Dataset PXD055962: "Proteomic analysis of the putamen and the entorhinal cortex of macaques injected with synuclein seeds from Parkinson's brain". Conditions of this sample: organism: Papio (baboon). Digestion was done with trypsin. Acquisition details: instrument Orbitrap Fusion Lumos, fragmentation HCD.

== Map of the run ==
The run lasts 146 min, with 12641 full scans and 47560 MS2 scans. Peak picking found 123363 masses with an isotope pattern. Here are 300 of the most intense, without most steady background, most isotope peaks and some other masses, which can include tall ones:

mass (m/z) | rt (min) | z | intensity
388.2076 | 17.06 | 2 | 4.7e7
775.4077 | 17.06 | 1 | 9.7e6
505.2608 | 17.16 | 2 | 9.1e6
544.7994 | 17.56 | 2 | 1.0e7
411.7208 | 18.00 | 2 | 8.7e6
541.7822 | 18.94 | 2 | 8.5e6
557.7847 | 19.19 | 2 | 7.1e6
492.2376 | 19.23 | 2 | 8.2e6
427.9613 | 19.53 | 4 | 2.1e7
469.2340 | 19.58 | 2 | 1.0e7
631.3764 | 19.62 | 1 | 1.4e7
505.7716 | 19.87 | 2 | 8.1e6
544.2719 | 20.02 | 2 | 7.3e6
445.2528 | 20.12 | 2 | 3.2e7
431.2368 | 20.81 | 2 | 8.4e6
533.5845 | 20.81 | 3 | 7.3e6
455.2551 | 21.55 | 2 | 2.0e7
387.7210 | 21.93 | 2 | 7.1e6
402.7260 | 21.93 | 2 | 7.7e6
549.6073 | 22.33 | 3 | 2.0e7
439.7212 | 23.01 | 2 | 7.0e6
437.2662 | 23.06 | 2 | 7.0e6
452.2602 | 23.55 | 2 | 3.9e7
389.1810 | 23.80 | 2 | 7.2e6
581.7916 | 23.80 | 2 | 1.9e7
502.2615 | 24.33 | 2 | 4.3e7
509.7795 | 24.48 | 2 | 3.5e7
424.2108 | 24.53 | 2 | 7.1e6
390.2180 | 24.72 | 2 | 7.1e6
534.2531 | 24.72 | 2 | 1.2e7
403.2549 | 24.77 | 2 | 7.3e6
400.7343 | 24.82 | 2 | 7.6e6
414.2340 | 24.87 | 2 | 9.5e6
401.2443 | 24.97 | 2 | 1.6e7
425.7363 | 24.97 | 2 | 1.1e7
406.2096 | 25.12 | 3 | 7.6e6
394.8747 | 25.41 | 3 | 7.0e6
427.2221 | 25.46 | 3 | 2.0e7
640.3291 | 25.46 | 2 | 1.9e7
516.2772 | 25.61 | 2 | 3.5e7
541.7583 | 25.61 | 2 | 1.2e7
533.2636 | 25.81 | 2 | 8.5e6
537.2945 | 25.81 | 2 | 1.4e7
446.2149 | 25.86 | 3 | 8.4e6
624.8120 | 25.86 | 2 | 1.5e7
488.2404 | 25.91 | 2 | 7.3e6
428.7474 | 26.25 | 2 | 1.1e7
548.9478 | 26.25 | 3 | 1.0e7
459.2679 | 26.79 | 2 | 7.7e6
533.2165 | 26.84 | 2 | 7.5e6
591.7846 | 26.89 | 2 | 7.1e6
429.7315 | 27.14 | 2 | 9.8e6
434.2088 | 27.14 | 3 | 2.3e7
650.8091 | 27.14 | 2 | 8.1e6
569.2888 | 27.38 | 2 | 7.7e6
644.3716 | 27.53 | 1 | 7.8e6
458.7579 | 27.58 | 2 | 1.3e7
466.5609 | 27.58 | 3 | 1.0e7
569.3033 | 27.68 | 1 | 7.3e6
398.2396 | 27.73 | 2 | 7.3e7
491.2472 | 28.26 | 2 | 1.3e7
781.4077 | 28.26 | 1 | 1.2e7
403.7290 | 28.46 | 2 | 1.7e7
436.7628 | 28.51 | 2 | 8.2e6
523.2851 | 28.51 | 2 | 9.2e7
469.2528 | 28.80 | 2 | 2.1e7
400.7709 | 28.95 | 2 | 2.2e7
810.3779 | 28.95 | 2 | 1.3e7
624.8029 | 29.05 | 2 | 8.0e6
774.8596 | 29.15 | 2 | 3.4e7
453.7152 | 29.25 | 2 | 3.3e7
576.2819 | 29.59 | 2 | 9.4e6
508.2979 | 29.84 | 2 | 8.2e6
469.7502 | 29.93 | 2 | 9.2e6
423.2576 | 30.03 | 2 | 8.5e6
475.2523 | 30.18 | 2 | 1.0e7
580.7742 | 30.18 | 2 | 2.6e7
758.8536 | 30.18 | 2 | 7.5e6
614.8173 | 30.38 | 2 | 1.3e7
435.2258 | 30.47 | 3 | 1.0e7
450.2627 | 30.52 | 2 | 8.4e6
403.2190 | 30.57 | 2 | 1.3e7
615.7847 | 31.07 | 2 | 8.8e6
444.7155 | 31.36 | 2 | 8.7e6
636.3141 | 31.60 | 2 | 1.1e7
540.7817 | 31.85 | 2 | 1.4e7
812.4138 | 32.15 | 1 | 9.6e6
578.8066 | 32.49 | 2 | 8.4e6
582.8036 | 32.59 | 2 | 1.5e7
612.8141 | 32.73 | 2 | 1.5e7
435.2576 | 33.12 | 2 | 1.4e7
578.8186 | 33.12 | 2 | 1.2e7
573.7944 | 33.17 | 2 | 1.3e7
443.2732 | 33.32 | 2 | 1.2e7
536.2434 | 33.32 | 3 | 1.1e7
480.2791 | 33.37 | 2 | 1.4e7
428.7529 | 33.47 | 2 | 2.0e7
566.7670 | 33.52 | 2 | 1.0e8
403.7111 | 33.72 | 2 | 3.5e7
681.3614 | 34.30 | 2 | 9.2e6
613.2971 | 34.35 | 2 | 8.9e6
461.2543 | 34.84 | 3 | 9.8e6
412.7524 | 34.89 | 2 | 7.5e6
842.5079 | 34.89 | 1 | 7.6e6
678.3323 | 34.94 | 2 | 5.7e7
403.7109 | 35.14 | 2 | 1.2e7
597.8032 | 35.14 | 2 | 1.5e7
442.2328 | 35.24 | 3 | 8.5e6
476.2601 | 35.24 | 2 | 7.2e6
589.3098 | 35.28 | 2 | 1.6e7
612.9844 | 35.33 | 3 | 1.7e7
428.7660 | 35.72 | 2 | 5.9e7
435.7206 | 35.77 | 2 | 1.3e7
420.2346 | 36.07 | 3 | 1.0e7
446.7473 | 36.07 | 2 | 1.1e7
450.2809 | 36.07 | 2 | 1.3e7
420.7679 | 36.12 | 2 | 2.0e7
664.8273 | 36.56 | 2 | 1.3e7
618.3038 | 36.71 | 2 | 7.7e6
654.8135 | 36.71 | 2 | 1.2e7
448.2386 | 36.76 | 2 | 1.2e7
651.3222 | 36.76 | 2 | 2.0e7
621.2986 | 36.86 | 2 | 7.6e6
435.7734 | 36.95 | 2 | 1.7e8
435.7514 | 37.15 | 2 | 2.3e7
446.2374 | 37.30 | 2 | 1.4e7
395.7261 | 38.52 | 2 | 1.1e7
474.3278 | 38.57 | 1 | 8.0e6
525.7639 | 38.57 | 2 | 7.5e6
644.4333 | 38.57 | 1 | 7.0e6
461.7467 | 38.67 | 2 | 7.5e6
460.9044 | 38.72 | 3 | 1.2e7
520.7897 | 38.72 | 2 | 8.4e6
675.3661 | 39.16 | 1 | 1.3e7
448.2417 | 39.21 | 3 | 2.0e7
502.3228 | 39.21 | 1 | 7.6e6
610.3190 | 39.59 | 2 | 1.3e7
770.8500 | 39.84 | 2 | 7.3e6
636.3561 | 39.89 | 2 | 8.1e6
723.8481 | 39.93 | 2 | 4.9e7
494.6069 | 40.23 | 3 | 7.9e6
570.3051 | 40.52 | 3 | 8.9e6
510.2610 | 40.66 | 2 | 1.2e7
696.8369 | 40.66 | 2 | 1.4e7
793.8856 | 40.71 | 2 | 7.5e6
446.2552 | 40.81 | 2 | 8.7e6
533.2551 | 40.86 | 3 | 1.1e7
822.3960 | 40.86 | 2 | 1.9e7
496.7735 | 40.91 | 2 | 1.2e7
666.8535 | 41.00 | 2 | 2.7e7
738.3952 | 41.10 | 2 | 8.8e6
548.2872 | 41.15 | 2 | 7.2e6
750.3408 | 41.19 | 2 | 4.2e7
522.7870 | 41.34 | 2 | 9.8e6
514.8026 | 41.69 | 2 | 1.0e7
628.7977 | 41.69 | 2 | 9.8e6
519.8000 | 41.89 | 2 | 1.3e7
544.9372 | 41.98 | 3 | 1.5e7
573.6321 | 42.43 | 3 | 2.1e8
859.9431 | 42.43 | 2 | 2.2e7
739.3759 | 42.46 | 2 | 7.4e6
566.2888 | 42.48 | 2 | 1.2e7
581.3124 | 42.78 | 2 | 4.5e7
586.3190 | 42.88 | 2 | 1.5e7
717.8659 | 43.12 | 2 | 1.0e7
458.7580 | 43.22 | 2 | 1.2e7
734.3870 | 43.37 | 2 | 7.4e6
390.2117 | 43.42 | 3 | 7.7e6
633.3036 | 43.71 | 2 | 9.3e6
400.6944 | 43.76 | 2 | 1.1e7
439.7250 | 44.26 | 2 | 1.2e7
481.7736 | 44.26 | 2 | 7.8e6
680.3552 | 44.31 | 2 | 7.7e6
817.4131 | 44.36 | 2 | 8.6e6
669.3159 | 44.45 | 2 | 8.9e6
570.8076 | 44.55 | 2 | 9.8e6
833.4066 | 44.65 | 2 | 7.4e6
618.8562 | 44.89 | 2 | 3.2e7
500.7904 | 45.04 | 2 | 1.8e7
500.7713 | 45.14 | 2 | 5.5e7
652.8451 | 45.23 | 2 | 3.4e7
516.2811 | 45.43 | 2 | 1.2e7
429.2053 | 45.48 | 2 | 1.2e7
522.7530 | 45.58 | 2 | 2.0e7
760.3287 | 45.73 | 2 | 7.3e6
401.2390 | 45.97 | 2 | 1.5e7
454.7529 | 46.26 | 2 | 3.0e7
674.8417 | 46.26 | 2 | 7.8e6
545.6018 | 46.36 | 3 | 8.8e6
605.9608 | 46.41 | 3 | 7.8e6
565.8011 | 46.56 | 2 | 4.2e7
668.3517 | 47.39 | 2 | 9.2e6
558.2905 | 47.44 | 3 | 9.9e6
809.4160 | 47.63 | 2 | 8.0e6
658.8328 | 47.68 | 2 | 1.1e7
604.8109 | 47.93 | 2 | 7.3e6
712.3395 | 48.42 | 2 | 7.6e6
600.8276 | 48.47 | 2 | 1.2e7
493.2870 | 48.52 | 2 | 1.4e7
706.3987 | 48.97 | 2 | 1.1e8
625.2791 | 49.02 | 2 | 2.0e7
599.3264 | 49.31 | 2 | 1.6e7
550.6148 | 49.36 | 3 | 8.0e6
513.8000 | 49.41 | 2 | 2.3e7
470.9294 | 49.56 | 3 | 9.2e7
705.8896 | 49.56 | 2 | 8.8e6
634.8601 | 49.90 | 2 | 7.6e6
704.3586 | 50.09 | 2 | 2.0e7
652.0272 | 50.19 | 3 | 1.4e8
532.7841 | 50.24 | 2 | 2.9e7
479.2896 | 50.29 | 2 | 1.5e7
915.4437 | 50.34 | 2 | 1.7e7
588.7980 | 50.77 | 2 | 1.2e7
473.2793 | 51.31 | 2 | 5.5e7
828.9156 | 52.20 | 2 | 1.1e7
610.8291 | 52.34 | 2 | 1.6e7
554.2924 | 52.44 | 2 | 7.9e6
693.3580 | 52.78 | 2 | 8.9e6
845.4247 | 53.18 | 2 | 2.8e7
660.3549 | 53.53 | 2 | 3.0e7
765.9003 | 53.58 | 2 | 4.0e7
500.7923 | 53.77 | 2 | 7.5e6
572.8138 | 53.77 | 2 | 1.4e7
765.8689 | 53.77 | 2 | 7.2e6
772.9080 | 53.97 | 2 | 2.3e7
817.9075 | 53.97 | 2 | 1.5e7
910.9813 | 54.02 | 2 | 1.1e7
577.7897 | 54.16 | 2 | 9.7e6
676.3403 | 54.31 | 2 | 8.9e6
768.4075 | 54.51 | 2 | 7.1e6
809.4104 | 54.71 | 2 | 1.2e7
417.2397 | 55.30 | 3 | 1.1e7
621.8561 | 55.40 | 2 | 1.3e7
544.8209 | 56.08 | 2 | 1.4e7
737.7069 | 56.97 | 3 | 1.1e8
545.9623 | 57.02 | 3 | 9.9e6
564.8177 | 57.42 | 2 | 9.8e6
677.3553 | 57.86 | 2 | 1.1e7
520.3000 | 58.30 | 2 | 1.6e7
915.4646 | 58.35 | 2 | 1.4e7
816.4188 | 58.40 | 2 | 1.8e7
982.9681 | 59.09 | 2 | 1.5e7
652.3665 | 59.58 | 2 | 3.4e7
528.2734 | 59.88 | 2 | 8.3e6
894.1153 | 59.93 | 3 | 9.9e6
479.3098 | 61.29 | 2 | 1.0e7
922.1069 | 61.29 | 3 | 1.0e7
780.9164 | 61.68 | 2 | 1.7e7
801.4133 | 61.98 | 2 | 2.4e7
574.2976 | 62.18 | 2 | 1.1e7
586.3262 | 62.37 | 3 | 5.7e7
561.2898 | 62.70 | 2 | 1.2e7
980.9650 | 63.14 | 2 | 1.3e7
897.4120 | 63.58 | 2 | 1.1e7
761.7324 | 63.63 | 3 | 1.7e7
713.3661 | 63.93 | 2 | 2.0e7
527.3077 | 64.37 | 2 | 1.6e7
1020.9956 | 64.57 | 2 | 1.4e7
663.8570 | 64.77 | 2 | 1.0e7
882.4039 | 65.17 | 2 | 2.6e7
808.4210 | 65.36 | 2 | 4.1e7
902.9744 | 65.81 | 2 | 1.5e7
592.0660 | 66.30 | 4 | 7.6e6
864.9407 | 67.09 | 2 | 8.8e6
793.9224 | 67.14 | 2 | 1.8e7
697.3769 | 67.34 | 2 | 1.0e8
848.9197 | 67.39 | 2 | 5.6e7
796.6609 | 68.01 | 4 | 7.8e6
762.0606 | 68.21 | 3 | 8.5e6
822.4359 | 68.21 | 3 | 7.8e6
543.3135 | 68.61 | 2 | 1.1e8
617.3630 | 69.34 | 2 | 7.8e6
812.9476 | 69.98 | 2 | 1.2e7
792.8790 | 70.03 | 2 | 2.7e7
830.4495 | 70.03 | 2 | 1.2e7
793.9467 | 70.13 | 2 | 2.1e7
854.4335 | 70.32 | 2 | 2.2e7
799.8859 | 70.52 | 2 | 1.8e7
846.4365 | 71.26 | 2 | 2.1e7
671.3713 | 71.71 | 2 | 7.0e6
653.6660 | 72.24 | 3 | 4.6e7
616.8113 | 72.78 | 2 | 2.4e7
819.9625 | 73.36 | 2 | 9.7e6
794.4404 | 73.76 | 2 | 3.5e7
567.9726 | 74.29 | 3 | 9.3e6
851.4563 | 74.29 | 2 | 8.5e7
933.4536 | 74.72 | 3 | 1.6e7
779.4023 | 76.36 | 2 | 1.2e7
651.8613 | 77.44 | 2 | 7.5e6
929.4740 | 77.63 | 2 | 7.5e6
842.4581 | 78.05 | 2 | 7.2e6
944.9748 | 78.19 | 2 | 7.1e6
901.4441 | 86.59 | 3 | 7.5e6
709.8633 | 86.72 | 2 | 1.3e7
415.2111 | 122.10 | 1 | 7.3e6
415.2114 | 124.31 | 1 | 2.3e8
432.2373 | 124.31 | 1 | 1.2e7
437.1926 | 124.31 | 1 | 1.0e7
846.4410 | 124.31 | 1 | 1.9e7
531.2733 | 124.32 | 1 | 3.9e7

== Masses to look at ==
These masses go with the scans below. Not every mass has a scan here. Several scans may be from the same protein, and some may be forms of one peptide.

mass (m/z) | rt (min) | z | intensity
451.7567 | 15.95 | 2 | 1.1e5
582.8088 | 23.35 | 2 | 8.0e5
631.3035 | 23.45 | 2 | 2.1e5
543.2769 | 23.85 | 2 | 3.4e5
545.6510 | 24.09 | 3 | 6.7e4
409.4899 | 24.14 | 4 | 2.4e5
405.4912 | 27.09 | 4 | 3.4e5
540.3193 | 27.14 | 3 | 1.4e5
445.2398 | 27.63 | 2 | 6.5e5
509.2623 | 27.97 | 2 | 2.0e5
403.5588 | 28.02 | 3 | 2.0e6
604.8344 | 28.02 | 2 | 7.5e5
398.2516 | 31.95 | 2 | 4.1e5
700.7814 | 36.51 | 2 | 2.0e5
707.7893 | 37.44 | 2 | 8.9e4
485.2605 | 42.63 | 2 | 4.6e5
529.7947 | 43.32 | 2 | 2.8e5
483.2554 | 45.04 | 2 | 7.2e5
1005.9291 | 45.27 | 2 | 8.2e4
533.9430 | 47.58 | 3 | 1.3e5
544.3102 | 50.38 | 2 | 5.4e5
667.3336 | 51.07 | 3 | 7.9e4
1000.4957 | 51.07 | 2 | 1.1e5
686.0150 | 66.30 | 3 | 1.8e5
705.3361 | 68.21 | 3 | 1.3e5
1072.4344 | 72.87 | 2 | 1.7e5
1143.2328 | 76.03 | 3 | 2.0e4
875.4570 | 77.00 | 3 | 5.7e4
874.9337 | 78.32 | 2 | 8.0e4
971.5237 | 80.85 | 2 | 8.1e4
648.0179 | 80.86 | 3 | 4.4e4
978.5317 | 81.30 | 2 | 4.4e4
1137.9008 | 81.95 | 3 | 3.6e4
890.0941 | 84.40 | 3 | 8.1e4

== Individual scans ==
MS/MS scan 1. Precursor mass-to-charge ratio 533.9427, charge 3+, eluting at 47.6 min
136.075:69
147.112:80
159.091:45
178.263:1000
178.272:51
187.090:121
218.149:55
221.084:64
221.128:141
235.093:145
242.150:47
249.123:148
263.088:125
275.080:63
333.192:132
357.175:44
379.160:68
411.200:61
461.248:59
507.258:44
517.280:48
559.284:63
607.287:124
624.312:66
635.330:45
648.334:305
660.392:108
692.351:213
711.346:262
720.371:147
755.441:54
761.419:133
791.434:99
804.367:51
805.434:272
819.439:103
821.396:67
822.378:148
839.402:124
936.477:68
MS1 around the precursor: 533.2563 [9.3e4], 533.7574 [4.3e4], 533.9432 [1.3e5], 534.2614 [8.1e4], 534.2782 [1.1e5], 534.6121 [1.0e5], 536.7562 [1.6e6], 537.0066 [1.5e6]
Likeliest peptide: KYNELLQSYQWK [confident, 99%]
Protein: Clusterin (CLU, A0A096N1Y1, Papio anubis)
Peaks accounted for:
- b5+, 648.334
- y5+, 711.346
- y6-NH3+, 822.378
- b6+, 761.419
- y2+, 333.192
- y4-NH3+, 607.287
- y6+, 839.402
- y1+, 147.112
- imm Y, 136.075
- QSY internal, 379.160
- y6-H2O+, 821.396
- y4+, 624.312
- y6-H2O++, 411.200
- y3+, 461.248
- imm W, 159.091
- NEL internal, 357.175

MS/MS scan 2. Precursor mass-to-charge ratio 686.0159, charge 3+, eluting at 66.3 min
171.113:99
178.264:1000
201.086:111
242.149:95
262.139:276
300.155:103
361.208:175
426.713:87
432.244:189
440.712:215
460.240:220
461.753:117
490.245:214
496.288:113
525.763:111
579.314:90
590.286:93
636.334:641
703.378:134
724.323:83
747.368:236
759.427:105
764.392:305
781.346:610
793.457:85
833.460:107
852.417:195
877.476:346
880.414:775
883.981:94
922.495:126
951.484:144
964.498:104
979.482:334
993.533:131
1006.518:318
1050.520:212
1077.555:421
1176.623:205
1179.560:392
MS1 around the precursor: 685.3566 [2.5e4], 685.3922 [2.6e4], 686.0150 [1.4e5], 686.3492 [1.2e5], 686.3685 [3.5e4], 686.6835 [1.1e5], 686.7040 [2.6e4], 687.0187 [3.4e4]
Likeliest peptide: DRPPEEGVVAELQGFAVDK [confident, 99%]
Protein: CKLF like MARVEL transmembrane domain containing 5 (CMTM5, A0A2I3LVV0, Papio anubis)
Peaks accounted for:
- b8+, 880.414
- y6+, 636.334
- b7+, 781.346
- y10+, 1077.555
- b11+, 1179.560
- y8+, 877.476
- b9+, 979.482
- y9+, 1006.518
- y7+, 764.392
- y2+, 262.139
- y7-NH3+, 747.368
- b8++, 440.712
- b9++, 490.245
- b10+, 1050.520
- y11+, 1176.623
- a8+, 852.417
- y4+, 432.244
- y3+, 361.208
- a9+, 951.484
- b10++, 525.763
- AE internal, 201.086
- VAE internal, 300.155
- VA internal, 171.113
- LQ internal, 242.149
- b11++, 590.286
- y5+, 579.314
- b6+, 724.323

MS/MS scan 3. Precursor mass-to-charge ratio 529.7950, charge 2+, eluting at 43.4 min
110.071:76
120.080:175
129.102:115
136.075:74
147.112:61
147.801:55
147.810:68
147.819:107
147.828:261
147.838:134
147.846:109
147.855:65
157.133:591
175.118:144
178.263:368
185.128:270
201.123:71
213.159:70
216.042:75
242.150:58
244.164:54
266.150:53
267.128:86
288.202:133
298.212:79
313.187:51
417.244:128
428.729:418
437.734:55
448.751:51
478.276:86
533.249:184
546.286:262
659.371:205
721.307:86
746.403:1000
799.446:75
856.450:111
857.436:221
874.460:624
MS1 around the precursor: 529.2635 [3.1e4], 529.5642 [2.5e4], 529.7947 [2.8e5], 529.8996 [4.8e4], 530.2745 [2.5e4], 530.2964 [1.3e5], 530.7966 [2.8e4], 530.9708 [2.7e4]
Likeliest peptide: ALQSLEELR [confident, 99%]
Protein: Plectin (PLEC, A0A8I5N612, Papio anubis)
Peaks accounted for:
- y6+, 746.403
- y7+, 874.460
- a2+, 157.133
- y7-H2O++, 428.729
- b2+, 185.128
- y4+, 546.286
- y7-NH3+, 857.436
- y5+, 659.371
- y1+, 175.118
- y2+, 288.202
- y3+, 417.244
- y7-H2O+, 856.450
- SL internal, 201.123
- LQ internal, 242.150
- y7++, 437.734
- b3+, 313.187

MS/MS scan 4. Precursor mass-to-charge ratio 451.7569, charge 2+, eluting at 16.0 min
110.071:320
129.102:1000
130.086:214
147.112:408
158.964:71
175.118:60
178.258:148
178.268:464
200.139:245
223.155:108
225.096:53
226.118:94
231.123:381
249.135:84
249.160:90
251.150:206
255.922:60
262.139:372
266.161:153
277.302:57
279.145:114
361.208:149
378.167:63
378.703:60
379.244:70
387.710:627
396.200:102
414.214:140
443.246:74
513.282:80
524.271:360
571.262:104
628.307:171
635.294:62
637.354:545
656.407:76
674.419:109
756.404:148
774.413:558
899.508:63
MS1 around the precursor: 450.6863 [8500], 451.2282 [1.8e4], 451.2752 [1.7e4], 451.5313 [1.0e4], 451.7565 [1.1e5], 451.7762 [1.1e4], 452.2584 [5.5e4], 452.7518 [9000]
Likeliest peptide: KHLYVDK [confident, 99%]
Protein: Succinate--CoA ligase [ADP/GDP-forming] subunit alpha, mitochondrial (SUCLG1, A0A2I3MKP1, Papio anubis)
Peaks accounted for:
- y1-H2O+, 129.102
- y6++, 387.710
- y6+, 774.413
- y5+, 637.354
- y1+, 147.112
- y2+, 262.139
- y4+, 524.271
- imm H, 110.071
- y1-NH3+, 130.086
- HL internal, 251.150
- b2+, 266.161
- y3+, 361.208
- b6+, 756.404
- HLY internal, 414.214
- HL-CO internal, 223.155
- b2-NH3+, 249.135
- HLYV internal, 513.282
- parent-NH3++, 443.246
- b3+, 379.244
- YVD internal, 378.167
- b6++, 378.703

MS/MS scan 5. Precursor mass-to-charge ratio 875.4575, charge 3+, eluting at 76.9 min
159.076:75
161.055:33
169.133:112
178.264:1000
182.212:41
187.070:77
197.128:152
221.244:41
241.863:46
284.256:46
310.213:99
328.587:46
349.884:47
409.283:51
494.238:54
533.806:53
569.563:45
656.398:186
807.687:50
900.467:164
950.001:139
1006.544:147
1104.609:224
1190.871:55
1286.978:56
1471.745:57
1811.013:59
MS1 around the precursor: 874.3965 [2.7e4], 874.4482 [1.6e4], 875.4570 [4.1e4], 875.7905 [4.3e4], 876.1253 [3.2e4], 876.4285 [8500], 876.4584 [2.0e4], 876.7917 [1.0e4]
Likeliest peptide: GEETPVIVGSALC(+57.02)ALEGRD(+14.02)PELGLK [unlikely, 15%]; else GEETPVIVGSALC(+57.02)ALE(+14.02)GRDPELGLK [unlikely, 15%]; else GEETPVIVGSALC(+57.02)ALEGR(+14.02)DPELGLK [unlikely, 10%]
The site of the modification is ambiguous.
Protein: Elongation factor Tu (TUFM, A0A096NHN3, Papio anubis), if the peptide is right
Peaks accounted for, taking the likeliest candidate:
- y21++, 1104.609
- y6+, 656.398
- y17++, 900.467
- y19++, 1006.544
- y18++, 950.001
- PVI internal, 310.213
- b2+, 187.070
- a2+, 159.076
- y13+, 1471.745
- PVIV internal, 409.283

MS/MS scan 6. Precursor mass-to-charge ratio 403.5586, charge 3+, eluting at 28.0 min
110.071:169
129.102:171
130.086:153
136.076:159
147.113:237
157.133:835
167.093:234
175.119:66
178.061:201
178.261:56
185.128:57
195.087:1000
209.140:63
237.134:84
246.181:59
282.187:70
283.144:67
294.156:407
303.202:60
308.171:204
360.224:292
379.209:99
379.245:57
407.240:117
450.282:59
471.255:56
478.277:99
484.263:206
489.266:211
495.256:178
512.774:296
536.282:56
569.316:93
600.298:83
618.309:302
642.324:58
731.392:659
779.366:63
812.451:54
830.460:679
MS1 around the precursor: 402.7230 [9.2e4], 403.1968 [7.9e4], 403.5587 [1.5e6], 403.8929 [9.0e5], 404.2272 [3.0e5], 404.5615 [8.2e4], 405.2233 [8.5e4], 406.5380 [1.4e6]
Likeliest peptide: AIGHVIEEGGVK [confident, 99%]
Protein: Neuronal-specific septin-3 (A0A2I3MWG7, Papio anubis)
Peaks accounted for:
- GH internal, 195.087
- a2+, 157.133
- y8+, 830.460
- y7+, 731.392
- GHV internal, 294.156
- y6+, 618.309
- y10++, 512.774
- y4+, 360.224
- y1+, 147.113
- GH-CO internal, 167.093
- y5+, 489.266
- y9++, 484.263
- IGH internal, 308.171
- y1-H2O+, 129.102
- imm H, 110.071
- y1-NH3+, 130.086
- IGHV internal, 407.240
- b5+, 478.277
- b4+, 379.209
- y11++, 569.316
- HV internal, 237.134
- y6-H2O+, 600.298
- HV-CO internal, 209.140
- y3+, 303.202
- y2+, 246.181
- a5+, 450.282
- b2+, 185.128
- y5-H2O+, 471.255
- y8-H2O+, 812.451

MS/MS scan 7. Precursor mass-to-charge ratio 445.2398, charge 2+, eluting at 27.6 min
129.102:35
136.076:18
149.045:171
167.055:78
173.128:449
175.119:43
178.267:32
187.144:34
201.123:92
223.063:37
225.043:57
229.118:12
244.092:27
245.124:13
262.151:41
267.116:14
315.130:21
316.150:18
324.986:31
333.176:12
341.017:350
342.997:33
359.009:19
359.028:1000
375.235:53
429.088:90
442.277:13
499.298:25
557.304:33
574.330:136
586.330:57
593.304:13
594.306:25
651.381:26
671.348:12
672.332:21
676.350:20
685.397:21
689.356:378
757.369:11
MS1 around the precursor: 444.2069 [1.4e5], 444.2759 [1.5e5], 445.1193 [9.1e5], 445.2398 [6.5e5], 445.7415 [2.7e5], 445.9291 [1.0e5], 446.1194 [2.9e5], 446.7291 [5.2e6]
Likeliest peptide: SLDQAISR [confident, 99%]
Protein: Cytoplasmic FMR1-interacting protein (CYFIP2, A0A2I3LE50, Papio anubis)
Peaks accounted for:
- a2+, 173.128
- y6+, 689.356
- y5+, 574.330
- b2+, 201.123
- y3+, 375.235
- y1+, 175.119
- y2+, 262.151
- y5-NH3+, 557.304
- y6-NH3+, 672.332
- DQA internal, 315.130
- b3+, 316.150
- y2-NH3+, 245.124
- y6-H2O+, 671.348
Probably co-isolated: AKPSAPVVSGPAVR [z=3] - y4+ 442.277, y5+ 499.298, y6+ 586.330, b7+ 651.381, y7+ 685.397

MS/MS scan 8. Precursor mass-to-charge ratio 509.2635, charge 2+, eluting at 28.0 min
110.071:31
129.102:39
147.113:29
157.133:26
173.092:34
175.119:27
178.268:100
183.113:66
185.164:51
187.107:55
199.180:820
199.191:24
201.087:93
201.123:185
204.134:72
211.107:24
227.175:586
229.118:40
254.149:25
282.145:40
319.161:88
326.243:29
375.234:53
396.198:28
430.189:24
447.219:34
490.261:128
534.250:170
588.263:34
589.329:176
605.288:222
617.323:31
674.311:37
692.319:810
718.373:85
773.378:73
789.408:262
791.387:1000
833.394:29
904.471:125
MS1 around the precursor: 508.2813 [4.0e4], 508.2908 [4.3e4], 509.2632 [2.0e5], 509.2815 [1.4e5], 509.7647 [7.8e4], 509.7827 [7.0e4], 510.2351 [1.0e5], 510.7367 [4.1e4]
Likeliest peptide: EVAEVDTVR [confident, 99%]
Protein: Plectin (PLEC, A0A8I5N612, Papio anubis)
Peaks accounted for:
- y7+, 789.408
- a2+, 201.123
- y5+, 589.329
- y4+, 490.261
- y6+, 718.373
- y3+, 375.234
- b2+, 229.118
- b3-H2O+, 282.145
- y1+, 175.119
- b2-H2O+, 211.107

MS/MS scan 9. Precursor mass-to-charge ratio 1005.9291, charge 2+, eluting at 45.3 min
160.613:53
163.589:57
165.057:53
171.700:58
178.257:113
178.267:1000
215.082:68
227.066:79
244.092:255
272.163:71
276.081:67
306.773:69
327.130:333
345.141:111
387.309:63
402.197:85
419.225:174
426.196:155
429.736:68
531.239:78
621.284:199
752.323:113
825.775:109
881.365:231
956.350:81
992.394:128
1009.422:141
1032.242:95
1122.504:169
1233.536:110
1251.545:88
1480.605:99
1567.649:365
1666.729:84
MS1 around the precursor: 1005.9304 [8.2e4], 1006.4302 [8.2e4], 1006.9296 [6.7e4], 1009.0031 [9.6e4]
Likeliest peptide: DQTVSDNELQEMSDQGSK [confident, 99%]
Protein: Clusterin (CLU, A0A096N1Y1, Papio anubis)
Peaks accounted for:
- y14+, 1567.649
- b3-H2O+, 327.130
- b2+, 244.092
- y8+, 881.365
- y6+, 621.284
- y4+, 419.225
- y10+, 1122.504
- b4-H2O+, 426.196
- y9+, 1009.422
- y9-NH3+, 992.394
- y7+, 752.323
- b3+, 345.141
- y11-H2O+, 1233.536
- y13+, 1480.605
- y11+, 1251.545
- y4-NH3+, 402.197
- y15+, 1666.729
- b2-NH3+, 227.066
- b5+, 531.239

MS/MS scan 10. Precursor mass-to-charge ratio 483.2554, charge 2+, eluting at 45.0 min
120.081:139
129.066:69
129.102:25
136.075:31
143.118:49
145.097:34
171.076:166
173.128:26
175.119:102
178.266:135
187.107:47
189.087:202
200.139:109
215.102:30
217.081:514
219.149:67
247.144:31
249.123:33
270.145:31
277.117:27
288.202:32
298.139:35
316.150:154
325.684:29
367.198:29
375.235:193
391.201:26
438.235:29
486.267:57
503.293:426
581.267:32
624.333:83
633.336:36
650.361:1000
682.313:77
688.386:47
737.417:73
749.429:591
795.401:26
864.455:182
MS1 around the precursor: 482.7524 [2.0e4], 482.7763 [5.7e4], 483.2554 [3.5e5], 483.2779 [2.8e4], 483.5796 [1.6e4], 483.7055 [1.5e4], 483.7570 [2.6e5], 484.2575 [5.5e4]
Likeliest peptide: TDVFQSLR [confident, 99%]
Protein: Cytoplasmic FMR1-interacting protein (CYFIP2, A0A2I3LE50, Papio anubis)
Peaks accounted for:
- y5+, 650.361
- y6+, 749.429
- b2+, 217.081
- y4+, 503.293
- a2+, 189.087
- y3+, 375.235
- y7+, 864.455
- b3+, 316.150
- imm F, 120.081
- y1+, 175.119
- VF-CO internal, 219.149
- y4-NH3+, 486.267
- DV-CO internal, 187.107
- y5-NH3+, 633.336
- b3-H2O+, 298.139
- y2+, 288.202
- VF internal, 247.144
- DV internal, 215.102
- y5++, 325.684

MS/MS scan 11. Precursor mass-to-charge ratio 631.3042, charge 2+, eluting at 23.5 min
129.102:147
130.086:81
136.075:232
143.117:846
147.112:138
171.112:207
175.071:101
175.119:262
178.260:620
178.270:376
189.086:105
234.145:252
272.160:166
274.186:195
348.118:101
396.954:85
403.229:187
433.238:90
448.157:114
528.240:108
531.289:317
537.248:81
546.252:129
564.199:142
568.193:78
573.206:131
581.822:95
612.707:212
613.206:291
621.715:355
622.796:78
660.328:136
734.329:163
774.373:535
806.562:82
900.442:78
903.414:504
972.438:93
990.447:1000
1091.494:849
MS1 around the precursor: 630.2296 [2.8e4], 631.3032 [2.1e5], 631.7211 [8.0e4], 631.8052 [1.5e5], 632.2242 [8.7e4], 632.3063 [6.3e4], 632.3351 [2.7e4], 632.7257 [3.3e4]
Likeliest peptide: GITSENEQEVR [confident, 99%]
Protein: Wolframin (WFS1, A0A8I5NSY6, Papio anubis)
Peaks accounted for:
- y8+, 990.447
- y9+, 1091.494
- a2+, 143.117
- y6+, 774.373
- y7+, 903.414
- y4+, 531.289
- y1+, 175.119
- b2+, 171.112
- y2+, 274.186
- y3+, 403.229
- b3+, 272.160
- y5+, 660.328
- y9++, 546.252
- TS internal, 189.086
- y8-H2O+, 972.438
- y9-H2O++, 537.248
- parent-NH3++, 622.796

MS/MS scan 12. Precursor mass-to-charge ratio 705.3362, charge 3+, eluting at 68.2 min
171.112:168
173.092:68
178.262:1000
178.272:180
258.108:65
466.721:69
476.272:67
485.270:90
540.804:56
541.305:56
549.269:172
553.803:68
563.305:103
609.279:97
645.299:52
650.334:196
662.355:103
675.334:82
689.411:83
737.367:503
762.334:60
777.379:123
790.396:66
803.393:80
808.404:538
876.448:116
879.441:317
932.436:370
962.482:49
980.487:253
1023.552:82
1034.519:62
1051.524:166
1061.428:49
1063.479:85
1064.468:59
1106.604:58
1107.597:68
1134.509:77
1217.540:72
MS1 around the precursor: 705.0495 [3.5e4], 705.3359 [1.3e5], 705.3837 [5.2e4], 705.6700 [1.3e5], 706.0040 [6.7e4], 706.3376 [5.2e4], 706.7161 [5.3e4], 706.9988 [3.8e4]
Likeliest peptide: no confident match

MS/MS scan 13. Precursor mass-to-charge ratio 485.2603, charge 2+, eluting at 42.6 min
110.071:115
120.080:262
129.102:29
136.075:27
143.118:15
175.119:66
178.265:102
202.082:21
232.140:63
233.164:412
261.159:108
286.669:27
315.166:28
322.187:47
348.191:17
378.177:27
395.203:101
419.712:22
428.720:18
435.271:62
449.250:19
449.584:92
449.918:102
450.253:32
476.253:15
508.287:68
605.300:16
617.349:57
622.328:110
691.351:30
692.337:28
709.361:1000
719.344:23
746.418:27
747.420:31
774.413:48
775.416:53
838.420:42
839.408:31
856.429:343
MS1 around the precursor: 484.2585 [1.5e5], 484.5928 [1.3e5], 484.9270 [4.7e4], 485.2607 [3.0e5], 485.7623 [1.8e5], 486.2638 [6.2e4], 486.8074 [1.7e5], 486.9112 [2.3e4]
Likeliest peptide: IFSNLYGR [confident, 99%]
Protein: NADH dehydrogenase [ubiquinone] flavoprotein 1, mitochondrial (NDUFV1, A0A096NAW2, Papio anubis)
Peaks accounted for:
- y6+, 709.361
- a2+, 233.164
- y7+, 856.429
- imm F, 120.080
- y5+, 622.328
- b2+, 261.159
- y3+, 395.203
- y4+, 508.287
- y1+, 175.119
- y2+, 232.140
- y7-H2O+, 838.420
- y7-NH3+, 839.408
- y6-H2O+, 691.351
- y6-NH3+, 692.337
- SNL internal, 315.166
- imm Y, 136.075
- y3-NH3+, 378.177
- y7-H2O++, 419.712
- SN internal, 202.082
- y7++, 428.720
- b3+, 348.191
- y5-NH3+, 605.300
- parent-H2O++, 476.253

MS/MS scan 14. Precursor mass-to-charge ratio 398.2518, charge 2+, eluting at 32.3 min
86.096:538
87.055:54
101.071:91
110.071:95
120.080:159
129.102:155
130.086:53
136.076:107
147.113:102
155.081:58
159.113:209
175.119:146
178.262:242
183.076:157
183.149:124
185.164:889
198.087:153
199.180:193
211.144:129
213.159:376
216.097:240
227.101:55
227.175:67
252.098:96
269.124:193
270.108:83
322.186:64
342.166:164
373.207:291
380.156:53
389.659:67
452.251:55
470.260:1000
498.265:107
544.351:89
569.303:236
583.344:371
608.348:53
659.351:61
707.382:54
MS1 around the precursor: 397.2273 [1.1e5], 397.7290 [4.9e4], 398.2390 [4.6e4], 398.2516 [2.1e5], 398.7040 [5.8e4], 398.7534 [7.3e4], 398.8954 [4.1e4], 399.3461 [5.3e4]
Likeliest peptide: VILPPEK [probable, 95%]
Protein: Elongation factor Tu (TUFM, A0A096NHN3, Papio anubis)
Peaks accounted for:
- y4+, 470.260
- a2+, 185.164
- imm L/I, 86.096
- b2+, 213.159
- y5+, 583.344
- y3+, 373.207
- IL-CO internal, 199.180
- y1-H2O+, 129.102
- LP internal, 211.144
- LP-CO internal, 183.149
- y1+, 147.113
- IL internal, 227.175
- y4-H2O+, 452.251
- PE internal, 227.101
- y1-NH3+, 130.086

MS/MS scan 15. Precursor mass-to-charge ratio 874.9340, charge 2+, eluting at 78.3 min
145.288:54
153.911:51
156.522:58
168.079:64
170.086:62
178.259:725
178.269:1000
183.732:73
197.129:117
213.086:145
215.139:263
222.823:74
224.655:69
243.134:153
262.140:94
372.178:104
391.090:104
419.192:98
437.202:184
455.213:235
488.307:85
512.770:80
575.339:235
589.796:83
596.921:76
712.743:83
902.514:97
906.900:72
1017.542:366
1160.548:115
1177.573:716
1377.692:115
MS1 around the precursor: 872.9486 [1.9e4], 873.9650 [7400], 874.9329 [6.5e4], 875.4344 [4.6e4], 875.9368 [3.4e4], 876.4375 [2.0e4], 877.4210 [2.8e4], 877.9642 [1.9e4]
Likeliest peptide: ELETVC(+57.02)N(+0.98)DVLSLLDK [confident, 98%]
Protein: Tyrosine 3-monooxygenase/tryptophan 5-monooxygenase activation protein eta (YWHAH, A9CB38, Papio anubis)
Peaks accounted for:
- y10+, 1177.573
- y9+, 1017.542
- a2+, 215.139
- b4-H2O+, 455.213
- y5+, 575.339
- b2+, 243.134
- y12+, 1377.692
- y10-NH3+, 1160.548
- C(+57.02)N(+0.98)D internal, 391.090
- b3+, 372.178
- y8+, 902.514
- y2+, 262.140
- y4+, 488.307

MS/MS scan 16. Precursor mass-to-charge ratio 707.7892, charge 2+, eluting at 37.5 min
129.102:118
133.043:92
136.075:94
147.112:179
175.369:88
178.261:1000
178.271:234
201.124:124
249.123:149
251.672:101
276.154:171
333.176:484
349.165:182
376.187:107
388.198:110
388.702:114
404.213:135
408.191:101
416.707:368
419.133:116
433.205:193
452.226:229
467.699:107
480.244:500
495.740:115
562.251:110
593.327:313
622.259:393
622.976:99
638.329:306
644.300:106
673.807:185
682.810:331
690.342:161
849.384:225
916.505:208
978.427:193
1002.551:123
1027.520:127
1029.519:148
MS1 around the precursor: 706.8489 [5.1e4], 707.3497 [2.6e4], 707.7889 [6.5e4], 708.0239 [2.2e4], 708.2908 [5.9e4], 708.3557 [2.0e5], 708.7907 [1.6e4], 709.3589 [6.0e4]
Likeliest peptide: EFC(+57.02)ENLSADC(+71.04)R [possible, 40%]
Protein: Protein phosphatase 2 scaffold subunit Aalpha (PPP2R1A, A0A0A0MWP4, Papio anubis), if the peptide is right
Peaks accounted for:
- y5+, 622.259
- y7+, 849.384
- y8+, 978.427
- y2+, 349.165
- a2+, 249.123
- b3-H2O+, 419.133
- imm C(cam), 133.043

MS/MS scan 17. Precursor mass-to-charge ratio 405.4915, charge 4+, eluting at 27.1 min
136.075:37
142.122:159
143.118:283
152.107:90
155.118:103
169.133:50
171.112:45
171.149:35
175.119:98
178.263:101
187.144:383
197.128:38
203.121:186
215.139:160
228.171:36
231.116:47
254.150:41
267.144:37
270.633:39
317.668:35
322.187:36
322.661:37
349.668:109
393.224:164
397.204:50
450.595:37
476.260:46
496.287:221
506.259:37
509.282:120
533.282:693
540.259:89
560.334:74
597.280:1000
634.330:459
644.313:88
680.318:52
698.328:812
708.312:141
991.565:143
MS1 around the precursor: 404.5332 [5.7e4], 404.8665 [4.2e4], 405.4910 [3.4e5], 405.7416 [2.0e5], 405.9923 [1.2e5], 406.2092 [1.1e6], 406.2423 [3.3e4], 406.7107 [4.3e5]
Likeliest peptide: GLVMVKPGSIKPHQK [probable, 90%]
Protein: Elongation factor Tu (TUFM, A0A096NHN3, Papio anubis)
Peaks accounted for:
- a2+, 143.118
- y9++, 496.287
- y9+, 991.565
- y4+, 509.282
- y10++, 560.334
- b2+, 171.112
- y12+++, 450.595

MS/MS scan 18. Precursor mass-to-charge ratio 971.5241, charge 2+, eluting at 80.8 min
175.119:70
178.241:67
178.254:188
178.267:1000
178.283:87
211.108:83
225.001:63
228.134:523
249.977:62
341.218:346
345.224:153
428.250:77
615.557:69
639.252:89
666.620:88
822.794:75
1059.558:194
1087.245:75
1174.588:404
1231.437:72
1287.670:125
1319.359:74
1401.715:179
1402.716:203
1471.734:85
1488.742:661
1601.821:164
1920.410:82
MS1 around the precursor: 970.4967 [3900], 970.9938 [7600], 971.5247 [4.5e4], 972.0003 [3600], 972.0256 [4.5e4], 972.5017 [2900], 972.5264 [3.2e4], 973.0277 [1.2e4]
Likeliest peptide: LNIISNLDC(+57.02)VNEVIGIR [confident, 99%]
Protein: Protein phosphatase 2 scaffold subunit Aalpha (PPP2R1A, A0A0A0MWP4, Papio anubis)
Peaks accounted for:
- y13+, 1488.742
- b2+, 228.134
- y10+, 1174.588
- b3+, 341.218
- y12+ 13C, 1402.716
- y9+, 1059.558
- y12+, 1401.715
- y14+, 1601.821
- y3+, 345.224
- y11+, 1287.670
- b2-NH3+, 211.108
- NIIS internal, 428.250
- y1+, 175.119

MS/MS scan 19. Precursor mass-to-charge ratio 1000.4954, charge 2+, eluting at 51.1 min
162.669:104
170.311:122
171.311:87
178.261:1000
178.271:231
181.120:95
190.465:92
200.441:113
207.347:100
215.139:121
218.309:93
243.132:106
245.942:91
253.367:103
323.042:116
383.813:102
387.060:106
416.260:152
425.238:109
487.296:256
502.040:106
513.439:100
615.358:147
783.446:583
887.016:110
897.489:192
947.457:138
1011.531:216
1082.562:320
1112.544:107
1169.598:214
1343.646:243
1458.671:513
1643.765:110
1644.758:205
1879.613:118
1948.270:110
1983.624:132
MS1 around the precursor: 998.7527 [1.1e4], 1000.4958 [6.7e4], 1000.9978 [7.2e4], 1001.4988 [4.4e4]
Likeliest peptide: EILSVDC(+71.04)SANNPAQAQLR [probable, 90%]
Protein: Clusterin (CLU, A0A096N1Y1, Papio anubis)
Peaks accounted for:
- y7+, 783.446
- y13+, 1458.671
- y10+, 1082.562
- y4+, 487.296
- y12+, 1343.646
- y9+, 1011.531
- y11+, 1169.598
- y15+, 1644.758
- y8+, 897.489
- y3+, 416.260
- y5+, 615.358
- a2+, 215.139
- b4-H2O+, 425.238
- b2+, 243.132

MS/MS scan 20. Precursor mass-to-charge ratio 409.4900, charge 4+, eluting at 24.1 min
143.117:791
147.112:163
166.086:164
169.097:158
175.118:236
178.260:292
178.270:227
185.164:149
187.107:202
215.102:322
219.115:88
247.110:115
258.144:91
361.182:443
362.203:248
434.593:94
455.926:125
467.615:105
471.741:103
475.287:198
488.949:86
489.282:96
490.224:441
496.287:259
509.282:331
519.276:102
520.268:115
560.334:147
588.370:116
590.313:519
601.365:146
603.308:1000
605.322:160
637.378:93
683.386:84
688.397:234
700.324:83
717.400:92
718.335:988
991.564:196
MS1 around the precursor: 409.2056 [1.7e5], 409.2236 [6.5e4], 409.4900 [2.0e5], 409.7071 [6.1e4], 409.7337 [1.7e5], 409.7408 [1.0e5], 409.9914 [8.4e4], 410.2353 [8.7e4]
Relative to scan 17, the neutral mass is about 15.99 Da heavier. Recurring here: scan 17's y4+, y9+, y9++ and y10++. Moved by the same mass, divided by the ion's charge: scan 17's y12+++ to 455.926.
Likeliest peptide: GLVM(+15.99)VKPGSIKPHQK [confident, 99%]
Protein: Elongation factor Tu (TUFM, A0A096NHN3, Papio anubis)
Peaks accounted for:
- a2+, 143.117
- y4+, 509.282
- y9++, 496.287
- y9+, 991.564
- y1+, 147.112
- y10++, 560.334
- y12+++, 455.926
- y13+++ 13C, 489.282
- y5+, 637.378
- y2-NH3+, 258.144
- y13+++, 488.949
- y12++, 683.386
Probably co-isolated: VDLEGER [z=2] - y1+ 175.118, b2+ 215.102, y3+ 361.182, y4+ 490.224, y5+ 603.308, y6+ 718.335

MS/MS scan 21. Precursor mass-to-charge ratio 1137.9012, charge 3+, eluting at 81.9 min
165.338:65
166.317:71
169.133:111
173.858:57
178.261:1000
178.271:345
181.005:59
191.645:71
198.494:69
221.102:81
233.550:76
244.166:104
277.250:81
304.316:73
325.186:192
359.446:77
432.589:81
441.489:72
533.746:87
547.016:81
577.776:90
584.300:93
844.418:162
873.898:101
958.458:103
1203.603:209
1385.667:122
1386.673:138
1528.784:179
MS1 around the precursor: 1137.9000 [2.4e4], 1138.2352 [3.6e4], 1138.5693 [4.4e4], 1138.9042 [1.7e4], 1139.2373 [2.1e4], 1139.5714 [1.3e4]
Likeliest peptide: QQLQSPFEGQEIPMTGIPVQPVYPYPQDPK [possible, 60%]
Protein: Shisa family member 4 (SHISA4, A0A096NPQ9, Papio anubis), if the peptide is right
Peaks accounted for:
- y10+, 1203.603
- y7+, 844.418
- b12+ 13C, 1386.673
- b12+, 1385.667
- y2+, 244.166
- b8+, 958.458
- y5+, 584.300

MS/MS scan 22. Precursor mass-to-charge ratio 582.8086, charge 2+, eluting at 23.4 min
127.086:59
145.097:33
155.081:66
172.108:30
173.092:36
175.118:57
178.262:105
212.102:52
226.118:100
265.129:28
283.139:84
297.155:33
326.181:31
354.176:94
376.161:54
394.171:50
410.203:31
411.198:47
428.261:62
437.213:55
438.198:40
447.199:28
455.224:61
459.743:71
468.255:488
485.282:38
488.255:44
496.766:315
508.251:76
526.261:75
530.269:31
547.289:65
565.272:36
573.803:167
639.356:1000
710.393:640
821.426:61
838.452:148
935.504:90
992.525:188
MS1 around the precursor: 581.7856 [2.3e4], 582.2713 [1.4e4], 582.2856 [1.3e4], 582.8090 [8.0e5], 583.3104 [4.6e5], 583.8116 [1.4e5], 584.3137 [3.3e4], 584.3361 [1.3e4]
Likeliest peptide: ATGPQAGPGPGVR [confident, 99%]
Protein: Wolframin (WFS1, A0A8I5NSY6, Papio anubis)
Peaks accounted for:
- y7+, 639.356
- y8+, 710.393
- y10++, 468.255
- y11++, 496.766
- y11+, 992.525
- parent-H2O++, 573.803
- y9+, 838.452
- PQ internal, 226.118
- GPQA internal, 354.176
- y10+, 935.504
- GPQ internal, 283.139
- b6-H2O+, 508.251
- b6+, 526.261
- y10-NH3++, 459.743
- b2-H2O+, 155.081
- y12++, 547.289
- y4+, 428.261
- b5+, 455.224
- y9-NH3+, 821.426
- y1+, 175.118
- b5-H2O+, 437.213
- b3-H2O+, 212.102
- y11-NH3++, 488.255
- b5-NH3+, 438.198
- y5+, 485.282
- b7-H2O+, 565.272
- b2+, 173.092
- a2+, 145.097
- PQA internal, 297.155

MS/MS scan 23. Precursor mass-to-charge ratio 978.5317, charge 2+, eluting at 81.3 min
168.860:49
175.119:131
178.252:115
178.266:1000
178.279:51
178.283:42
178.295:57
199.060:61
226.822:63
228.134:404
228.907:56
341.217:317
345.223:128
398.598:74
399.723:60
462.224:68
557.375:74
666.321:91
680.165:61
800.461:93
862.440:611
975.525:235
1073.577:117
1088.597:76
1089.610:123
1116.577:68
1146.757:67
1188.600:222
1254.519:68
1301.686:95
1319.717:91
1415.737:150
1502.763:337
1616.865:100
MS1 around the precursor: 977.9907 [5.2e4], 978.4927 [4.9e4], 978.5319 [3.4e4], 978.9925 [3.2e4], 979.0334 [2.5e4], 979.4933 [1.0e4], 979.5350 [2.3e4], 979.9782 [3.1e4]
Relative to scan 18, this peptide measures about 14.02 Da heavier. Recurring here: scan 18's b2+, b3+, y1+ and y3+. Shifted by that mass: that scan's y9+ to 1073.577, y10+ to 1188.600, y11+ to 1301.686, y12+ to 1415.737, y13+ to 1502.763.
Likeliest peptide: LNIISNLDC(+71.04)VNEVIGIR [likely, 75%]
Protein: Protein phosphatase 2 scaffold subunit Aalpha (PPP2R1A, A0A0A0MWP4, Papio anubis), if the peptide is right
Peaks accounted for:
- b2+, 228.134
- y13+, 1502.763
- b3+, 341.217
- y10+, 1188.600
- y12+, 1415.737
- y1+, 175.119
- y3+, 345.223
- y9+, 1073.577
- y11+, 1301.686
- y7+, 800.461
- y5+, 557.375

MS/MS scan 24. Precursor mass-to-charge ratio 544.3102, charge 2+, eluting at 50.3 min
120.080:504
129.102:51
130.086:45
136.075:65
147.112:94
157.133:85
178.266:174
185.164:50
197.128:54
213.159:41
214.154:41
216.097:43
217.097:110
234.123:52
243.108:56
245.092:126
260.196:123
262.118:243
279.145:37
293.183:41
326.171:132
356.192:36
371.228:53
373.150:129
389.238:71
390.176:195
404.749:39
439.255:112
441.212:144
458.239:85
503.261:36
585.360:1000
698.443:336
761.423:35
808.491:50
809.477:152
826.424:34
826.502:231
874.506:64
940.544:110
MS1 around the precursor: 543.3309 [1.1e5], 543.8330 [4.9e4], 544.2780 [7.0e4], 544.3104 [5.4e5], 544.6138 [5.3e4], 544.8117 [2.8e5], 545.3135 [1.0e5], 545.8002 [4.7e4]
Likeliest peptide: FNQLPVELK [confident, 99%]
Protein: Palmitoyl-protein thioesterase ABHD10, mitochondrial (ABHD10, A0A096MS98, Papio anubis)
Peaks accounted for:
- y5+, 585.360
- imm F, 120.080
- y6+, 698.443
- b2+, 262.118
- y7+, 826.502
- b3+, 390.176
- y7-NH3+, 809.477
- PVE internal, 326.171
- b3-NH3+, 373.150
- b2-NH3+, 245.092
- y2+, 260.196
- LPVE internal, 439.255
- y8+, 940.544
- y1+, 147.112
- y3+, 389.238
- NQ internal, 243.108
- PV internal, 197.128
- y3-H2O+, 371.228
- a2+, 234.123
- y1-H2O+, 129.102
- y7-H2O+, 808.491
- y1-NH3+, 130.086
- y5++, 293.183
- y7-H2O++, 404.749
- b4+, 503.261
- NQL internal, 356.192

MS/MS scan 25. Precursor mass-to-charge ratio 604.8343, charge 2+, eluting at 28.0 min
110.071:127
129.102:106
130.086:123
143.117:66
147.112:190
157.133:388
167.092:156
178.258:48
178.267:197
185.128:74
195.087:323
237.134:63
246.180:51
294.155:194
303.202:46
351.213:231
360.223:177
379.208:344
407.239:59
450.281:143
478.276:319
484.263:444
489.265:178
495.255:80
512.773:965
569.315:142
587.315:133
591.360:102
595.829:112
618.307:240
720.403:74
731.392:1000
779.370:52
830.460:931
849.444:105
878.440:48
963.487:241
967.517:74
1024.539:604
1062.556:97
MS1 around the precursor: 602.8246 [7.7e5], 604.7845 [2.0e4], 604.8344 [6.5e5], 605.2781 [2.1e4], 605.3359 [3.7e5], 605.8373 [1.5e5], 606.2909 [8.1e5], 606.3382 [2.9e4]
The same neutral mass as scan 6, in a different charge state and at about the same time. The peaks in common include scan 6's y4+, y5+, y6+, y7+, y8+, y9++, y10++ and y11++.
Likeliest peptide: AIGHVIEEGGVK [confident, 99%]
Protein: Neuronal-specific septin-3 (A0A2I3MWG7, Papio anubis)
Peaks accounted for:
- y7+, 731.392
- y10++, 512.773
- y8+, 830.460
- y10+, 1024.539
- y9++, 484.263
- a2+, 157.133
- b4+, 379.208
- GH internal, 195.087
- b5+, 478.276
- b10+, 963.487
- y6+, 618.307
- a4+, 351.213
- GHV internal, 294.155
- y1+, 147.112
- y5+, 489.265
- y4+, 360.223
- GH-CO internal, 167.092
- a5+, 450.281
- y11++, 569.315
- imm H, 110.071
- y1-NH3+, 130.086
- parent-H2O++, 595.829
- y1-H2O+, 129.102
- b8+, 849.444
- b6+, 591.360
- b11+, 1062.556
- b2+, 185.128
- y9+, 967.517
- b7+, 720.403
- HV internal, 237.134
- IGHV internal, 407.239
- y2+, 246.180
- y3+, 303.202

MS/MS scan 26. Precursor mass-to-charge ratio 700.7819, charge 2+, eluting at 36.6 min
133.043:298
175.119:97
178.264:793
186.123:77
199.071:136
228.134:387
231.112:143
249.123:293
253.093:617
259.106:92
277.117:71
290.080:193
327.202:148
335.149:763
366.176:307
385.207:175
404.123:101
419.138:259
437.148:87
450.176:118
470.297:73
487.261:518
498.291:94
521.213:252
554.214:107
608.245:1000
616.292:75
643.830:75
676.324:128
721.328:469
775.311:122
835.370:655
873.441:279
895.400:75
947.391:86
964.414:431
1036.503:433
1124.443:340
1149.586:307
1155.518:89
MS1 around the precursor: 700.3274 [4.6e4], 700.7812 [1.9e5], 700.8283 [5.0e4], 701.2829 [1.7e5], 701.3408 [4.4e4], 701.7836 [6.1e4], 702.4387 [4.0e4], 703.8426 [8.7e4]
Likeliest peptide: EFC(+57.02)ENLSADC(+57.02)R [confident, 99%]
Protein: Protein phosphatase 2 scaffold subunit Aalpha (PPP2R1A, A0A0A0MWP4, Papio anubis)
Peaks accounted for:
- y5+, 608.245
- y2+, 335.149
- y7+, 835.370
- y6+, 721.328
- y8+, 964.414
- NL internal, 228.134
- y9+, 1124.443
- imm C(cam), 133.043
- a2+, 249.123
- b3-H2O+, 419.138
- y4+, 521.213
- C(+57.02)E internal, 290.080
- b6-H2O+, 775.311
- y3+, 450.176
- y9-NH3++, 554.214
- C(+57.02)EN internal, 404.123
- y1+, 175.119
- b2-H2O+, 259.106
- b3+, 437.148
- y8-NH3+, 947.391
- b2+, 277.117
Probably co-isolated: DHLYGTLDPNTR [z=2] - b2+ 253.093, b3+ 366.176, y4+ 487.261, y8+ 873.441, y9+ 1036.503, y10+ 1149.586

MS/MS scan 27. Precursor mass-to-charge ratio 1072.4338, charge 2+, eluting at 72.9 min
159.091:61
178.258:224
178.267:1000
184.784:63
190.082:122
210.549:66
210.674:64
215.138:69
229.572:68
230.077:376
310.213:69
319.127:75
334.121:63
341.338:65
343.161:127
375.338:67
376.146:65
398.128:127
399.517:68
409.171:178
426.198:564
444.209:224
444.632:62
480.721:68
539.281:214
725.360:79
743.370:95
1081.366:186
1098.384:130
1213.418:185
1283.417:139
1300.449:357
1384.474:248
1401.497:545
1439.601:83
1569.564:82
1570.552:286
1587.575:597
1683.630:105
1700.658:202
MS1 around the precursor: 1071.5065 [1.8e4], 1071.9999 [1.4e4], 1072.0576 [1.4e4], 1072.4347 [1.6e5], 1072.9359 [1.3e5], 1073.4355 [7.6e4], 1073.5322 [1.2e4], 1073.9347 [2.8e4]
Likeliest peptide: DNLTLWTSDQQDEEAGEGN + a sodium ion in place of a proton (+21.982 Da) (site open) [probable, 90%]
Protein: Tyrosine 3-monooxygenase/tryptophan 5-monooxygenase activation protein eta (YWHAH, A9CB38, Papio anubis)
Peaks accounted for:
- y14+, 1587.575
- b4-H2O+, 426.198
- y13+, 1401.497
- b2+, 230.077
- y12+, 1300.449
- y14-NH3+, 1570.552
- y13-NH3+, 1384.474
- b4+, 444.209
- b5-H2O+, 539.281
- y15+, 1700.658
- y10-NH3+, 1081.366
- y11+, 1213.418
- y12-NH3+, 1283.417
- y10+, 1098.384
- b3+, 343.161
- y2+, 190.082
- y15-NH3+, 1683.630
- b6+, 743.370
- b12+, 1439.601
- y14-H2O+, 1569.564
- b6-H2O+, 725.360
- y3+, 319.127
- LT internal, 215.138
- y4+, 376.146
- imm W, 159.091

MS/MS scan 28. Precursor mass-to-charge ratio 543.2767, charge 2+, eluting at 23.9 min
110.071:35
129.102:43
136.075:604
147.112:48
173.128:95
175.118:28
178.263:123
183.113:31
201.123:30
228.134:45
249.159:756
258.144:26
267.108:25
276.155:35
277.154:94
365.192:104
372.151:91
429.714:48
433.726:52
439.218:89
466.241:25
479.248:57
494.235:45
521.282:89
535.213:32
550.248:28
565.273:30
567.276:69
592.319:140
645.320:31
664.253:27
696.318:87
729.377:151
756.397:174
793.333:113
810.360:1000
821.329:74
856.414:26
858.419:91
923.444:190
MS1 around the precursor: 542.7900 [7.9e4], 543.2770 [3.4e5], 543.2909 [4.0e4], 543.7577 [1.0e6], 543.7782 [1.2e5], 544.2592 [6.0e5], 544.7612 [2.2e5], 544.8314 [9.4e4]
Likeliest peptide: GAVEHAAAFGR [confident, 99%]
Protein: Glyoxalase domain-containing protein 4 (GLOD4, A0A2I3MNV4, Papio anubis)
Peaks accounted for:
- y7+, 729.377
- y6+, 592.319
- y7++, 365.192
- y8+, 858.419
- y5+, 521.282
- y9++, 479.248
- y8++, 429.714
- b5+, 494.235
- b3+, 228.134
- imm H, 110.071
- b6+, 565.273
- y1+, 175.118
- a5+, 466.241
Probably co-isolated: YINEQYEK [z=2] - y1+ 147.112, y2+ 276.155, b2+ 277.154, y3+ 439.218, y4+ 567.276, y5+ 696.318, y6+ 810.360, y7+ 923.444

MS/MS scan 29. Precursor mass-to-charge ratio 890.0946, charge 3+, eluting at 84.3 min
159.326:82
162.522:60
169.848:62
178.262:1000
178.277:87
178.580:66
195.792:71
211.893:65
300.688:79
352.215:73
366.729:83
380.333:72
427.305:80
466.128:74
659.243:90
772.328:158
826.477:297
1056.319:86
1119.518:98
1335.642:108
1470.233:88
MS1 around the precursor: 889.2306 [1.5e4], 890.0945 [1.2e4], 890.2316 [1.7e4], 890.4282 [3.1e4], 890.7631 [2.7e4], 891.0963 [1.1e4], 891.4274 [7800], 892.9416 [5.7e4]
Likeliest peptide: HGGEDYIFSLLTGYC(+57.02)EPPTGVSLR [possible, 60%]
Protein: Cytochrome c1, heme protein, mitochondrial (CYC1, A0A8I5NVF4, Papio anubis), if the peptide is right
Peaks accounted for:
- y8+, 826.477
- b7+, 772.328
- y12+, 1335.642
- b10+, 1119.518
- b6+, 659.243

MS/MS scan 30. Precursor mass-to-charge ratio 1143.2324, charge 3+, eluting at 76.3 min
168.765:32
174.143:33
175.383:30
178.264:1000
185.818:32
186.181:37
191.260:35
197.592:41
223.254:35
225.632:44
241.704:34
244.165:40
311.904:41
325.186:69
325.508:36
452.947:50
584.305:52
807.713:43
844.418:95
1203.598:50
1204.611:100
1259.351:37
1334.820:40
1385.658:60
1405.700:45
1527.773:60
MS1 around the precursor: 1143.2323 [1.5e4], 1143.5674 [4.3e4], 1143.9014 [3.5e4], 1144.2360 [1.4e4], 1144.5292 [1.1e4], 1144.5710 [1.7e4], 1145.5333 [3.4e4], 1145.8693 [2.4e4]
Likeliest peptide: QQLQSPFEGQEIPM(+15.99)TGIPVQPVYPYPQDPK [possible, 60%]
Protein: Shisa family member 4 (SHISA4, A0A096NPQ9, Papio anubis), if the peptide is right
Peaks accounted for:
- y7+, 844.418
- b12+, 1385.658
- y13+, 1527.773
- y5+, 584.305
- y10+, 1203.598
- y2+, 244.165

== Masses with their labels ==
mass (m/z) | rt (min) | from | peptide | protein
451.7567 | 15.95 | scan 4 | KHLYVDK | SUCLG1
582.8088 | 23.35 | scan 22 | ATGPQAGPGPGVR | WFS1
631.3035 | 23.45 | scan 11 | GITSENEQEVR | WFS1
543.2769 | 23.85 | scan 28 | GAVEHAAAFGR | GLOD4
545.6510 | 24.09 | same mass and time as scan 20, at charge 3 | GLVM(+15.99)VKPGSIKPHQK | TUFM
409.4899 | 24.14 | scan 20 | GLVM(+15.99)VKPGSIKPHQK | TUFM
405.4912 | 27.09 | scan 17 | GLVMVKPGSIKPHQK | TUFM
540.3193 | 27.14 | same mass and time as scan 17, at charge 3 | GLVMVKPGSIKPHQK | TUFM
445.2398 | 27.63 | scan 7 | SLDQAISR | CYFIP2
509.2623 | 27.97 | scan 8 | EVAEVDTVR | PLEC
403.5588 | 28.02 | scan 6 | AIGHVIEEGGVK | Neuronal-specific septin-3 (A0A2I3MWG7)
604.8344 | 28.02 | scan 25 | AIGHVIEEGGVK | Neuronal-specific septin-3 (A0A2I3MWG7)
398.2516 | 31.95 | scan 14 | VILPPEK | TUFM
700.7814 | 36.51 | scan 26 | EFC(+57.02)ENLSADC(+57.02)R | PPP2R1A
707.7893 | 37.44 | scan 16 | EFC(+57.02)ENLSADC(+71.04)R (only a guess) | PPP2R1A, if the peptide is right
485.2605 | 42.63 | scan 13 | IFSNLYGR | NDUFV1
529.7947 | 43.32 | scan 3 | ALQSLEELR | PLEC
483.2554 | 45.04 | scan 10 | TDVFQSLR | CYFIP2
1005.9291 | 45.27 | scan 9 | DQTVSDNELQEMSDQGSK | CLU
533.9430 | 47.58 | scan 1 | KYNELLQSYQWK | CLU
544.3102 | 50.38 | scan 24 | FNQLPVELK | ABHD10
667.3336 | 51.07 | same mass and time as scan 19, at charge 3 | EILSVDC(+71.04)SANNPAQAQLR | CLU
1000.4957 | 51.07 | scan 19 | EILSVDC(+71.04)SANNPAQAQLR | CLU
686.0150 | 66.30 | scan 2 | DRPPEEGVVAELQGFAVDK | CMTM5
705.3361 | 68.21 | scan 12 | no label | -
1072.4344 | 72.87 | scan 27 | DNLTLWTSDQQDEEAGEGN with a sodium ion in place of a proton (+21.982 Da) (unlocalised) | YWHAH
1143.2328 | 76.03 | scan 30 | QQLQSPFEGQEIPM(+15.99)TGIPVQPVYPYPQDPK (uncertain) | SHISA4, if the peptide is right
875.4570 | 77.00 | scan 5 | GEETPVIVGSALC(+57.02)ALEGRD(+14.02)PELGLK (only a guess) | TUFM, if the peptide is right
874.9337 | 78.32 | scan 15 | ELETVC(+57.02)N(+0.98)DVLSLLDK | YWHAH
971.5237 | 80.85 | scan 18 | LNIISNLDC(+57.02)VNEVIGIR | PPP2R1A
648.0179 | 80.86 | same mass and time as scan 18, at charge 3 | LNIISNLDC(+57.02)VNEVIGIR | PPP2R1A
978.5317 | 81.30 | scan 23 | LNIISNLDC(+71.04)VNEVIGIR (uncertain) | PPP2R1A, if the peptide is right
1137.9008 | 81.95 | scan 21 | QQLQSPFEGQEIPMTGIPVQPVYPYPQDPK (uncertain) | SHISA4, if the peptide is right
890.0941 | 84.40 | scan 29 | HGGEDYIFSLLTGYC(+57.02)EPPTGVSLR (uncertain) | CYC1, if the peptide is right

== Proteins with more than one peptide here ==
- Scans 1, 9 and 19: 3 peptides of Clusterin (CLU, A0A096N1Y1, Papio anubis). These scans cover residues 109-126, 393-410 and 426-437 of its 535 residues.
- Scans 3 and 8: 2 peptides of Plectin (PLEC, A0A8I5N612, Papio anubis). These scans cover residues 1653-1661 and 3128-3136 of its 4666 residues.
- Scans 7 and 10: 2 peptides of Cytoplasmic FMR1-interacting protein (CYFIP2, A0A2I3LE50, Papio anubis). These scans cover residues 752-759 and 964-971 of its 1227 residues.
- Scans 11 and 22: 2 peptides of Wolframin (WFS1, A0A8I5NSY6, Papio anubis). These scans cover residues 43-55 and 152-162 of its 888 residues.
- Scans 14, 17 and 20: 2 peptides of Elongation factor Tu (TUFM, A0A096NHN3, Papio anubis). These scans cover residues 340-354 and 392-398 of its 455 residues. Scan 5 may belong here too.
- Scans 15 and 27: 2 peptides of Tyrosine 3-monooxygenase/tryptophan 5-monooxygenase activation protein eta (YWHAH, A9CB38, Papio anubis). These scans cover residues 92-106 and 228-246 of its 246 residues.
- Scans 18 and 26: 2 peptides of Protein phosphatase 2 scaffold subunit Aalpha (PPP2R1A, A0A0A0MWP4, Papio anubis). These scans cover residues 308-318 and 382-398 of its 589 residues. Scans 16 and 23 may belong here too.